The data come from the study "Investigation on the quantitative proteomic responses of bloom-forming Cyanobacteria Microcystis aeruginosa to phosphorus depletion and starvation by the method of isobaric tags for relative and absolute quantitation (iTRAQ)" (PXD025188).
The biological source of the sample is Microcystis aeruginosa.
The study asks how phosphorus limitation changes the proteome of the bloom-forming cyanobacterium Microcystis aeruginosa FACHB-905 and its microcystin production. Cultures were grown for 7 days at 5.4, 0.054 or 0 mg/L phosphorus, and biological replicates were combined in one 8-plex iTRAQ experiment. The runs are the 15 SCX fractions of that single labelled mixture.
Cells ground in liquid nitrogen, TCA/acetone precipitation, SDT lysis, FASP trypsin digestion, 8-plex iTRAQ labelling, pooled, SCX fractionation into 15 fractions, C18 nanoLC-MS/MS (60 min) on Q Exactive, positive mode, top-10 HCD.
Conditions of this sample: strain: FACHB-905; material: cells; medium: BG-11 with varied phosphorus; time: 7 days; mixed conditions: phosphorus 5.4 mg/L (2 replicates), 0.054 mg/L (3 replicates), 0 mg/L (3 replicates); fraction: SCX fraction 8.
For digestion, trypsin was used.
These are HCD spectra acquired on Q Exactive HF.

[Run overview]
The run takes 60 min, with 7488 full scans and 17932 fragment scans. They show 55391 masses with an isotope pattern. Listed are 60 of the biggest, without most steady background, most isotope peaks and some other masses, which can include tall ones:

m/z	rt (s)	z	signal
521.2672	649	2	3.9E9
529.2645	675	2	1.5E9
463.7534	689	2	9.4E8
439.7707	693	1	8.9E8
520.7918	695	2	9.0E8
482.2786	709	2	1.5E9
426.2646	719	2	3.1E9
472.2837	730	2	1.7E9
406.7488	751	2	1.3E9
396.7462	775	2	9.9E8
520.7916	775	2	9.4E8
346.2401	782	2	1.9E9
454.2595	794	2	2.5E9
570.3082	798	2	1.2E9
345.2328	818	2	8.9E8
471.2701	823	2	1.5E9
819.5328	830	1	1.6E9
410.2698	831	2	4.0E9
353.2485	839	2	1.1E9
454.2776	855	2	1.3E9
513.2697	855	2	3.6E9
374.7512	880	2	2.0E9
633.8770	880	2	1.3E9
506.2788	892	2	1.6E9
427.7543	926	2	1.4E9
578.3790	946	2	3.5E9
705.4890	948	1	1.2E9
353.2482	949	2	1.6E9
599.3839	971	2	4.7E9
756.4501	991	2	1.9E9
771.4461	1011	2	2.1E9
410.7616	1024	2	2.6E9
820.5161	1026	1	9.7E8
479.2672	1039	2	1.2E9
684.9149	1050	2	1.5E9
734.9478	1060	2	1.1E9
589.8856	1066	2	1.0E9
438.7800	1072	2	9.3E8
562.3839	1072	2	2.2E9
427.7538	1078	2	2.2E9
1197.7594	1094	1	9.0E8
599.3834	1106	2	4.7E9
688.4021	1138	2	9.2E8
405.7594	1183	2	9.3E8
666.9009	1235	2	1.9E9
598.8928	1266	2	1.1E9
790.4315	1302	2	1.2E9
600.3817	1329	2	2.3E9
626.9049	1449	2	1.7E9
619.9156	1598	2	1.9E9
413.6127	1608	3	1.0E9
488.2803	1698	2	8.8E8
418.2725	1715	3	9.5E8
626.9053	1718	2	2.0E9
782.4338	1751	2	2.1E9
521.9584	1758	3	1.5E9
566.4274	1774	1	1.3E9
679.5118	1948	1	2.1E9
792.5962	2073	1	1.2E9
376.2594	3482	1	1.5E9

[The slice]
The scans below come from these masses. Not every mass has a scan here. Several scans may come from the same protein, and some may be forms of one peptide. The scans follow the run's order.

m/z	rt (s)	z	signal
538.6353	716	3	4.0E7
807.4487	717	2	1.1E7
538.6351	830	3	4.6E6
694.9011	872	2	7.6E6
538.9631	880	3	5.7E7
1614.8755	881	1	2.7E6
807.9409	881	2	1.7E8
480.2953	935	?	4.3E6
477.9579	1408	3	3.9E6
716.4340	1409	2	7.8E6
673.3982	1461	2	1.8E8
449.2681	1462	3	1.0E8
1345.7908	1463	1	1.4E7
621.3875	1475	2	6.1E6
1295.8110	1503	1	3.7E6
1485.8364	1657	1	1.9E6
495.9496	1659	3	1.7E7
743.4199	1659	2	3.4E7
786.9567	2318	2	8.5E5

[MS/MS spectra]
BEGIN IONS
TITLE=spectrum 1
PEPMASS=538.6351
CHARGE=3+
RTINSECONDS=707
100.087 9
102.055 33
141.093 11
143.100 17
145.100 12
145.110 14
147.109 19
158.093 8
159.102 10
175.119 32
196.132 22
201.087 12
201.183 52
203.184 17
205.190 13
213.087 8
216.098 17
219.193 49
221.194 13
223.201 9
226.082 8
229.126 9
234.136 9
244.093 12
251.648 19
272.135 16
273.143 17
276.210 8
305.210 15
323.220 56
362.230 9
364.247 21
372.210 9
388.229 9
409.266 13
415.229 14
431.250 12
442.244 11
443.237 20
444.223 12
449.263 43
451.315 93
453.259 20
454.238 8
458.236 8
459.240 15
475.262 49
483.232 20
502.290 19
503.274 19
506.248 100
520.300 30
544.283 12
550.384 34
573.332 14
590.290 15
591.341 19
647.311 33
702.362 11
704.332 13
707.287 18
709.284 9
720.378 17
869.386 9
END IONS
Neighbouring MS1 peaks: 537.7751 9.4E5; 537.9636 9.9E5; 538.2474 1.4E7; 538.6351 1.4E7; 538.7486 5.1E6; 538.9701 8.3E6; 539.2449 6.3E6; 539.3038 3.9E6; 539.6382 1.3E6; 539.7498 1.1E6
Peaks accounted for: y1 +K[+304.2054] (451.315), y2 +V (550.384), b2 +[+304.2054]-SQ (520.300), b3 +A (591.341), b4 +E (720.378), y4-H2O^2 (388.229), b2-H2O (502.290), b2-NH3 (503.274), b3-H2O (573.332), b4-H2O (702.362), a1 (364.247), imm E (102.055), intact tag (305.210)
Shortlist:
1. [+304.2054]-SQAETNEVK[+304.2054], probability 98%
From: Ribulose bisphosphate carboxylase large chain (cbbL, B0JVL8)

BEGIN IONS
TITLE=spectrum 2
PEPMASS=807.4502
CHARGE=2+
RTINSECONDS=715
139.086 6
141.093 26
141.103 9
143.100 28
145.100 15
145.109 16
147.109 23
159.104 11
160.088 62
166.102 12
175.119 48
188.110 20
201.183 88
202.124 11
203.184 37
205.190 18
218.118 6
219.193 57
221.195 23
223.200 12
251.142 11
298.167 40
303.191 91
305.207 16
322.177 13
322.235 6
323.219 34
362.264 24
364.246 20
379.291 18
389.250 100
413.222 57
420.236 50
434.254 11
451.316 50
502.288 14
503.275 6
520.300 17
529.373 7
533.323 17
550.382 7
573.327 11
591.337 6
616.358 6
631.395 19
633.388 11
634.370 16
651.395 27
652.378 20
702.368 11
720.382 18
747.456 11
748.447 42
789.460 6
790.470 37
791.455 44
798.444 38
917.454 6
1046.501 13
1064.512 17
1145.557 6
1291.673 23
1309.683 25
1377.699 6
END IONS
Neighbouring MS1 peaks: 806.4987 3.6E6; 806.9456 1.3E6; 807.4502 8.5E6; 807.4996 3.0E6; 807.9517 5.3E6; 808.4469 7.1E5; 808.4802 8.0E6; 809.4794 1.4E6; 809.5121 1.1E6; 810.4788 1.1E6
The same neutral mass as scan 1, at another charge and at about the same time. The peaks in common include scan 1's b2, b3, b4, y1 and y2.
Peaks accounted for: y1 +K[+304.2054] (451.316), y2 +V (550.382), b2 +[+304.2054]-SQ (520.300), b3 +A (591.337), b4 +E (720.382), b7 +TNE (1064.512), b2-H2O (502.288), b2-NH3 (503.275), b3-H2O (573.327), b4-H2O (702.368), b6-H2O (917.454), b7-H2O (1046.501), b8-H2O (1145.557), a1 (364.246), parent-H2O^2 (798.444)
Shortlist:
1. [+304.2054]-SQAETNEVK[+304.2054], probability 98%
From: Ribulose bisphosphate carboxylase large chain (cbbL, B0JVL8)

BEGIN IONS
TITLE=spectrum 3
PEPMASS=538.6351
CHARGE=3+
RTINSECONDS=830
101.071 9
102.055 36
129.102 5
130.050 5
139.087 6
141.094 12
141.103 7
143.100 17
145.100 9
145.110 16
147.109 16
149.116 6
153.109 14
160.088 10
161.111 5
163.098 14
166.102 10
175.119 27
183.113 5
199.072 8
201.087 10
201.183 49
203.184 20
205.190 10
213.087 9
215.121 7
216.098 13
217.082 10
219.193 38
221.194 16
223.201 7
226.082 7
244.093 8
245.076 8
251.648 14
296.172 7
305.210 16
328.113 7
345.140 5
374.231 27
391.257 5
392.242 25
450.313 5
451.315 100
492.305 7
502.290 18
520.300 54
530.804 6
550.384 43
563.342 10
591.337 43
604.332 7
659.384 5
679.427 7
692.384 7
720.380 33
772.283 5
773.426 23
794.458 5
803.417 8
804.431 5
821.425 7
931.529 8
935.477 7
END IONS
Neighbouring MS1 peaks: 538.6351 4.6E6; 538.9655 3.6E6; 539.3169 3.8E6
Same precursor as scan 1, but 2 min later. Shared peaks include that scan's b2, b3, b4, y1 and y2.
Peaks accounted for: y1 +K[+304.2054] (451.315), y2 +V (550.384), y3 +E (679.427), b1 +[+304.2054]-S (392.242), b2 +Q (520.300), b3 +A (591.337), b4 +E (720.380), b5 +T (821.425), b6 +N (935.477), b2-H2O (502.290), b5-H2O (803.417), a2 (492.305), a3 (563.342), a4 (692.384), ETN internal (345.140), imm Q (101.071), imm E (102.055), intact tag (305.210)
Shortlist:
1. [+304.2054]-SQAETNEVK[+304.2054], probability 99%
From: Ribulose bisphosphate carboxylase large chain (cbbL, B0JVL8)

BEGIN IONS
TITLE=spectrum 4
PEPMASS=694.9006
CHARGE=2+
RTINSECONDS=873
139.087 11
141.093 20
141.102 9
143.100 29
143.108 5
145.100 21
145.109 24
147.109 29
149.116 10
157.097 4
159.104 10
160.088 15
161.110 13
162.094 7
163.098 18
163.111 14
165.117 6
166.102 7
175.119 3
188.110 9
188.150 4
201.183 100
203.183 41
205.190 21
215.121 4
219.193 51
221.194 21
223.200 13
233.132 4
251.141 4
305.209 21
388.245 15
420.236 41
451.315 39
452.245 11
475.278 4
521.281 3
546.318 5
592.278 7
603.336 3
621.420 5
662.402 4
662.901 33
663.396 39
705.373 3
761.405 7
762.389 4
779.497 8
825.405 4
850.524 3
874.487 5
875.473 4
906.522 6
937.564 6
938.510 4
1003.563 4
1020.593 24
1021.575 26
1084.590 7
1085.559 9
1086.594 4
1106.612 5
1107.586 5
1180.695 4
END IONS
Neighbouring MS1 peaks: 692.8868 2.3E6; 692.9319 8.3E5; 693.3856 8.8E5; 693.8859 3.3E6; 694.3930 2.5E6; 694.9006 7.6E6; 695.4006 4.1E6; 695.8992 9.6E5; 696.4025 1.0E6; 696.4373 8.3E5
Peaks accounted for: y1 +K[+304.2054] (451.315), y3 +GI (621.420), y5 +GT (779.497), y6 +A (850.524), y7 +S (937.564), b1 +[+304.2054]-M[+15.9949] (452.245), b6 (825.405), b2-CH4SO (475.278), b3-CH4SO (546.318), b4-CH4SO (603.336), b6-CH4SO (761.405), b7-CH4SO (874.487), parent-CH4SO^2 (662.901), intact tag (305.209), parent-CH4SO^2+i (663.396)
Shortlist:
1. [+304.2054]-M[+15.9949]SAGTGIK[+304.2054], probability 90%
From: Pirin-like protein (MAE_12890, B0JT67)

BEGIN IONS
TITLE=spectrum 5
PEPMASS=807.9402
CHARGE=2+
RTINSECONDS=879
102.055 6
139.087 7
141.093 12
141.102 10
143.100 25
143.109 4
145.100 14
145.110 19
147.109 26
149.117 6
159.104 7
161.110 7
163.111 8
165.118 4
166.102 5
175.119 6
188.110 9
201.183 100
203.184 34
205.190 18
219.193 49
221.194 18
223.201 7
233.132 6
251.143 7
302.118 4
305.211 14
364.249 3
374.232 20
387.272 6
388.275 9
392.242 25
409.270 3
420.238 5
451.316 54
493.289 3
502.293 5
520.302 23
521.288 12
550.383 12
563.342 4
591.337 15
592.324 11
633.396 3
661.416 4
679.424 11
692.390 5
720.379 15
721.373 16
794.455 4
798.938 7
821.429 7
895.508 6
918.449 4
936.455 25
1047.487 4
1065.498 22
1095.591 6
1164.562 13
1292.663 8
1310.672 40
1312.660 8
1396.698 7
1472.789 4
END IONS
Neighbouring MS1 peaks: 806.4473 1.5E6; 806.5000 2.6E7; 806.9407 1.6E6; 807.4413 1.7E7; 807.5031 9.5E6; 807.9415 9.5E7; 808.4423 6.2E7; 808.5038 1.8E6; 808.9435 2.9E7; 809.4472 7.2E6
Compared with scan 2, the neutral mass is about 0.98 Da heavier. Recurring here: that scan's b2, b3, b4, y1 and y2. Shifted by that mass: scan 2's b7 to 1065.498.
Peaks accounted for: y1 +K[+304.2054] (451.316), y2 +V (550.383), y3 +E (679.424), y4 +N[+0.9840] (794.455), y5 +T (895.508), y7 +AE (1095.591), b1 +[+304.2054]-S (392.242), b2 +Q (520.302), b3 +A (591.337), b4 +E (720.379), b5 +T (821.429), b6 +N[+0.9840] (936.455), b7 +E (1065.498), b8 +V (1164.562), y3-H2O (661.416), b2-H2O (502.293), b6-H2O (918.449), b7-H2O (1047.487), a1 (364.249), a3 (563.342), a4 (692.390), parent-H2O^2 (798.938), imm E (102.055), intact tag (305.211)
Shortlist:
1. [+304.2054]-SQAETN[+0.9840]EVK[+304.2054], probability 99%
From: Ribulose bisphosphate carboxylase large chain (cbbL, B0JVL8)

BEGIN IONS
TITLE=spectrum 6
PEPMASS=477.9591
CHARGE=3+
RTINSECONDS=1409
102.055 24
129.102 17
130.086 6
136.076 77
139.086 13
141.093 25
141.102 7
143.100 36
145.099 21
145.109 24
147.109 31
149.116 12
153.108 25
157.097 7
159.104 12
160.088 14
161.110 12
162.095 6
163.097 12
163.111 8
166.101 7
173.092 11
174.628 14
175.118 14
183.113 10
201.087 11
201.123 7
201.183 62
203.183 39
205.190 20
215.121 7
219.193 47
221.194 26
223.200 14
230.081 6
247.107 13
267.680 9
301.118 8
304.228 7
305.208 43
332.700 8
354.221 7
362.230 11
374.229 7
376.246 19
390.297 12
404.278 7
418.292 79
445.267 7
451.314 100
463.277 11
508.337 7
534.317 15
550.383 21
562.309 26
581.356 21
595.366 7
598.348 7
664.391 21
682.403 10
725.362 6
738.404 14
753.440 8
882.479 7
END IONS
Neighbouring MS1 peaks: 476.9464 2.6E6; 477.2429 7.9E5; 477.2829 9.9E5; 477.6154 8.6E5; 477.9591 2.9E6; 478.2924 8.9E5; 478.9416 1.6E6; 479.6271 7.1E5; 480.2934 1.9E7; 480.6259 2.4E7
Peaks accounted for: y1 +K[+304.2054] (451.314), y2 +V (550.383), b1 +[+304.2054]-I (418.292), b2 +Y (581.356), b3 +T (682.403), b4 +A (753.440), b5 +E (882.479), b3-H2O (664.391), a1 (390.297), imm E (102.055), imm Y (136.076), intact tag (305.208)
Shortlist:
1. [+304.2054]-IYTAEVK[+304.2054], probability 99%
From: NAD(P)H-quinone oxidoreductase subunit M (ndhM, B0JPD8)

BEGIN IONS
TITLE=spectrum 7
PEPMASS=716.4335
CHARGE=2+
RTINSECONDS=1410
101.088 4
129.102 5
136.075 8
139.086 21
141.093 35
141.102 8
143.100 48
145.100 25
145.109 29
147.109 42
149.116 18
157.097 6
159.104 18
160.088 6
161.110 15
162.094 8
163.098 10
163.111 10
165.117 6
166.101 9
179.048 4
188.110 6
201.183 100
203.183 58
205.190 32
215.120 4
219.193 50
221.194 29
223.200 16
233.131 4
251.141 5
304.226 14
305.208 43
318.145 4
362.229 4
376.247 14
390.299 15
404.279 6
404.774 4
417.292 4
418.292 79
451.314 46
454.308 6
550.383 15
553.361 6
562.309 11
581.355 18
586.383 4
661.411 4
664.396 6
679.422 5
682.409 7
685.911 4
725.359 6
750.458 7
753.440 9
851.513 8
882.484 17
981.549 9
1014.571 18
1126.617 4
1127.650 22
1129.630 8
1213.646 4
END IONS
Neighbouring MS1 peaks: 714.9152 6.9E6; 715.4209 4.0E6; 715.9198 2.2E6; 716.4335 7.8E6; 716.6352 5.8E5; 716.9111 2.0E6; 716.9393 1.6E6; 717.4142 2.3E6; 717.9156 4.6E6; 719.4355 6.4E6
Same neutral mass as scan 6, at another charge and at about the same time. Shared peaks include scan 6's b1, b2, b3, b4, b5, y1 and y2.
Peaks accounted for: y1 +K[+304.2054] (451.314), y2 +V (550.383), y3 +E (679.422), y4 +A (750.458), y5 +T (851.513), y6 +Y (1014.571), b1 +[+304.2054]-I (418.292), b2 +Y (581.355), b3 +T (682.409), b4 +A (753.440), b5 +E (882.484), b6 +V (981.549), y3-H2O (661.411), b3-H2O (664.396), a1 (390.299), a2 (553.361), imm Y (136.075), intact tag (305.208)
Shortlist:
1. [+304.2054]-IYTAEVK[+304.2054], probability 99%
From: NAD(P)H-quinone oxidoreductase subunit M (ndhM, B0JPD8)

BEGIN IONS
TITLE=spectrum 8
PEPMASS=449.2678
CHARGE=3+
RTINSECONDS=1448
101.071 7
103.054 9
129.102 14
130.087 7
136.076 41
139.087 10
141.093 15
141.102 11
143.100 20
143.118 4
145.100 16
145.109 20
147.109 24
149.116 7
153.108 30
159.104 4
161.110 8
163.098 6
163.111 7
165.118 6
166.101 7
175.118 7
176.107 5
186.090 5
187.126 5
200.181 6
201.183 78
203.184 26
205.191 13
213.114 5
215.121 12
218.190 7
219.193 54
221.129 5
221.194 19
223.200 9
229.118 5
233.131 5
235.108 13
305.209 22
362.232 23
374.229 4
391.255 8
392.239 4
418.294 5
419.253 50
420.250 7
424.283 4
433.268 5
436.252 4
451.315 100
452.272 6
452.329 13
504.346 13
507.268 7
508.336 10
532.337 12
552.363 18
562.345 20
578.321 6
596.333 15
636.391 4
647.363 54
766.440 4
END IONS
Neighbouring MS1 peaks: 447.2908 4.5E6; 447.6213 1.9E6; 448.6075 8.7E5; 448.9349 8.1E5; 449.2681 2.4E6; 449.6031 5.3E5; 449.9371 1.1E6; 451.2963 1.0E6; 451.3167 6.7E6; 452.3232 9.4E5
Peaks accounted for: y1 +K[+304.2054] (451.315), y2 +T (552.363), b1 +[+304.2054]-G (362.232), b2 +G (419.253), b3 +L (532.337), b4 +D (647.363), a2 (391.255), a3 (504.346), intact tag (305.209)
Shortlist:
1. [+304.2054]-GGLDFTK[+304.2054], probability 98%
From: Ribulose bisphosphate carboxylase large chain (cbbL, B0JVL8)

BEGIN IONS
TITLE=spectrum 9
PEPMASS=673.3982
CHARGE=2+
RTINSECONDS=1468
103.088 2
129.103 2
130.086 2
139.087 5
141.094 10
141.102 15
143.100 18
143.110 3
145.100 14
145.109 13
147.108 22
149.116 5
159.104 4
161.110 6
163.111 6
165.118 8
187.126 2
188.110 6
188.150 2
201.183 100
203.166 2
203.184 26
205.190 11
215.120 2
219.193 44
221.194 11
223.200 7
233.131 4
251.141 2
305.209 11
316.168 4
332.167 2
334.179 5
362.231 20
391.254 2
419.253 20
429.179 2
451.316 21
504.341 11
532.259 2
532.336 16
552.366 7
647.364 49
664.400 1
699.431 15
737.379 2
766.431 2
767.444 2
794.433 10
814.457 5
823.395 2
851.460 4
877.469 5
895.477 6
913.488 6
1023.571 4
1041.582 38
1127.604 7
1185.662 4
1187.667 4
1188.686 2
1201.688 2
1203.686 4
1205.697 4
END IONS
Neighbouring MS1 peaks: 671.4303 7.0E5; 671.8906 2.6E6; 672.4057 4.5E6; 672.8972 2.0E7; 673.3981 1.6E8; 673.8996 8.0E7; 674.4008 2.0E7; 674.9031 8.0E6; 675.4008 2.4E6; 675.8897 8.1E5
The same neutral mass as scan 8, at another charge and at about the same time. The peaks in common include scan 8's b1, b2, b3, b4, y1 and y2.
Peaks accounted for: y1 +K[+304.2054] (451.316), y2 +T (552.366), y3 +F (699.431), y4 +D (814.457), b1 +[+304.2054]-G (362.231), b2 +G (419.253), b3 +L (532.336), b4 +D (647.364), b5 +F (794.433), b6 +T (895.477), b6-H2O (877.469), a2 (391.254), a3 (504.341), a5 (766.431), intact tag (305.209)
Shortlist:
1. [+304.2054]-GGLDFTK[+304.2054], probability 99%
From: Ribulose bisphosphate carboxylase large chain (cbbL, B0JVL8)

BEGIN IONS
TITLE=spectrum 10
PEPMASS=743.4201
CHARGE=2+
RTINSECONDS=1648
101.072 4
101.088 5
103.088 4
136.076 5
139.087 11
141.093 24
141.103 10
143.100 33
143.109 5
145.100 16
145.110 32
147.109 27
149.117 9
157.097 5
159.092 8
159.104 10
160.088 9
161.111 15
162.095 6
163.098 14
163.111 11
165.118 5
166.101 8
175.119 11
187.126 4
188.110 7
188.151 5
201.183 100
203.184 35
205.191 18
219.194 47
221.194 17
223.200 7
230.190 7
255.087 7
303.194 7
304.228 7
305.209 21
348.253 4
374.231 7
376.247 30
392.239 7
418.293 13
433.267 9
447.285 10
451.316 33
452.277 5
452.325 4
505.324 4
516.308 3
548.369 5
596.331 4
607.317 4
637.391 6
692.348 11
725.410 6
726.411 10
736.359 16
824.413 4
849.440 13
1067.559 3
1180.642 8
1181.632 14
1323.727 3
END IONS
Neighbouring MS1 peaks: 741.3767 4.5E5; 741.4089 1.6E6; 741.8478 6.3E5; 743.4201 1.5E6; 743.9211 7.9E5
Peaks accounted for: y1 +K[+304.2054] (451.316), y2 +W (637.391), b1 +[+304.2054]-A (376.247), b2 +A (447.285), b3 +C[+57.0215] (607.317), b4 +E (736.359), b5 +L (849.440), a1 (348.253), imm W (159.092), intact tag (305.209)
Shortlist:
1. [+304.2054]-AAC[+57.0215]ELWK[+304.2054], probability 98%
From: Ribulose bisphosphate carboxylase large chain (cbbL, B0JVL8)

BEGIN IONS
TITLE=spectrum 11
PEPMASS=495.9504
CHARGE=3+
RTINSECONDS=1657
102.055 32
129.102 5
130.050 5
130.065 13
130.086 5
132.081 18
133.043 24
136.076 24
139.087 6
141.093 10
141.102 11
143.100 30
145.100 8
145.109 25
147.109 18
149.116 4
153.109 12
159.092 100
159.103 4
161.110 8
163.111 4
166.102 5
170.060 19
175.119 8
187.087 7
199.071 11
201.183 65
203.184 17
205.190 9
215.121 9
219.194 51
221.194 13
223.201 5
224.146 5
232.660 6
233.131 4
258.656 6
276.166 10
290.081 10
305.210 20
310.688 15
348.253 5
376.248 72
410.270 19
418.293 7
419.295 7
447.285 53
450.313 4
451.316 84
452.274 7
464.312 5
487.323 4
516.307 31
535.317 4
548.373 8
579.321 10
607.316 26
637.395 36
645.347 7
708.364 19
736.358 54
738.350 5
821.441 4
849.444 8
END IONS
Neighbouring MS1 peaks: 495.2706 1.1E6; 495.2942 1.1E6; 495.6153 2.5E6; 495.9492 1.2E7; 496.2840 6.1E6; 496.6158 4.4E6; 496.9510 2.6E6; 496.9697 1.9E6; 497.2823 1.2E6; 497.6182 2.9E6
Same neutral mass as scan 10, at another charge and at about the same time. The peaks in common include scan 10's b1, b2, b3, b4, b5, y1 and y2.
Peaks accounted for: y1 +K[+304.2054] (451.316), y2 +W (637.395), b1 +[+304.2054]-A (376.248), b2 +A (447.285), b3 +C[+57.0215] (607.316), b4 +E (736.358), b5 +L (849.444), y2-NH3^2 (310.688), a1 (348.253), a2 (419.295), a3 (579.321), a4 (708.364), a5 (821.441), C[+57.0215]E internal (290.081), imm E (102.055), imm C(cam) (133.043), imm W (159.092), intact tag (305.210)
Shortlist:
1. [+304.2054]-AAC[+57.0215]ELWK[+304.2054], probability 99%
From: Ribulose bisphosphate carboxylase large chain (cbbL, B0JVL8)

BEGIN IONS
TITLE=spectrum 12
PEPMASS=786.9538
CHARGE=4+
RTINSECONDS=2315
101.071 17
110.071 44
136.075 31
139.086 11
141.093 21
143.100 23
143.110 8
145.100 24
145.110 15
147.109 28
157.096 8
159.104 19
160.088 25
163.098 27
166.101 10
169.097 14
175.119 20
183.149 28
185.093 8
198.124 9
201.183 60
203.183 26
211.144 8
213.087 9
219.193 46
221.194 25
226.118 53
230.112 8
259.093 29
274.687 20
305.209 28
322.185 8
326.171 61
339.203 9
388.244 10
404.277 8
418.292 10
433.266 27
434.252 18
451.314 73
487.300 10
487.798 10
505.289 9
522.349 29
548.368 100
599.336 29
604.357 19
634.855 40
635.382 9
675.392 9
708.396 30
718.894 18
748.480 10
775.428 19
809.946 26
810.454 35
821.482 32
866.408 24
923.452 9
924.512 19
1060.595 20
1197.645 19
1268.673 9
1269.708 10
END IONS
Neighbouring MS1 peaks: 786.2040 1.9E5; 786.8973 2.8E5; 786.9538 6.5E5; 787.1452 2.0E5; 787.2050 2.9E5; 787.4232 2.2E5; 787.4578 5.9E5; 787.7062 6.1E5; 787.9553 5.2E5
Peaks accounted for: y1 +K[+304.2054] (451.314), y2 +P (548.368), y2^2 (274.687), y4 +LS (748.480), y6^2 +PQ (487.300), b1 +[+304.2054]-Q (433.266), b3 +FQ (708.396), b4 +I (821.482), b7 +PAA (1060.595), b8 +H (1197.645), b8^2 (599.336), b9 +A (1268.673), b9^2 (634.855), b11^2 +PA (718.894), b12^2 +L (775.428), b13-H2O^2 (809.946), b13-NH3^2 (810.454), PLD internal (326.171), imm Q (101.071), imm H (110.071), intact tag (305.209), y6^2+i (487.798)
Shortlist:
1. [+304.2054]-QFQIPAAHAPALSPLPLDPQLSPK[+304.2054], probability 99%
From: Uncharacterized protein (MAE_08375, B3DF89)

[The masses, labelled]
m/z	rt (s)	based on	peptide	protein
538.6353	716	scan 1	[+304.2054]-SQAETNEVK[+304.2054]	cbbL
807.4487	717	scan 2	[+304.2054]-SQAETNEVK[+304.2054]	cbbL
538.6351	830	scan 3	[+304.2054]-SQAETNEVK[+304.2054]	cbbL
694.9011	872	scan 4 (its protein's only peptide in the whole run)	[+304.2054]-M[+15.9949]SAGTGIK[+304.2054]	Pirin-like protein (B0JT67) (rests on one peptide)
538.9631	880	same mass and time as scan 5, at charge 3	[+304.2054]-SQAETN[+0.9840]EVK[+304.2054]	cbbL
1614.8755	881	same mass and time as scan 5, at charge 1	[+304.2054]-SQAETN[+0.9840]EVK[+304.2054]	cbbL
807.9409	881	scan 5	[+304.2054]-SQAETN[+0.9840]EVK[+304.2054]	cbbL
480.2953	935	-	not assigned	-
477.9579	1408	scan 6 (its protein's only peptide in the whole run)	[+304.2054]-IYTAEVK[+304.2054]	ndhM (rests on one peptide)
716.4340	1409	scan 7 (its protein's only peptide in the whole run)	[+304.2054]-IYTAEVK[+304.2054]	ndhM (rests on one peptide)
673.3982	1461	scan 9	[+304.2054]-GGLDFTK[+304.2054]	cbbL
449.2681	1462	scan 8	[+304.2054]-GGLDFTK[+304.2054]	cbbL
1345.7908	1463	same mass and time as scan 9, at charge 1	[+304.2054]-GGLDFTK[+304.2054]	cbbL
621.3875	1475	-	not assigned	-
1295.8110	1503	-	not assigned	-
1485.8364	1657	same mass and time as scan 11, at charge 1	[+304.2054]-AAC[+57.0215]ELWK[+304.2054]	cbbL
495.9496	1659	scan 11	[+304.2054]-AAC[+57.0215]ELWK[+304.2054]	cbbL
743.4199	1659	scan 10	[+304.2054]-AAC[+57.0215]ELWK[+304.2054]	cbbL
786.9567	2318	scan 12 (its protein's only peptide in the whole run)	[+304.2054]-QFQIPAAHAPALSPLPLDPQLSPK[+304.2054]	Uncharacterized protein (B3DF89) (rests on one peptide)

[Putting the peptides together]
- Scans 1, 2, 3, 5, 8, 9, 10 and 11: 3 peptides of Ribulose bisphosphate carboxylase large chain (cbbL, B0JVL8). These scans cover residues 191-197, 224-232 and 453-459 of its 471 residues.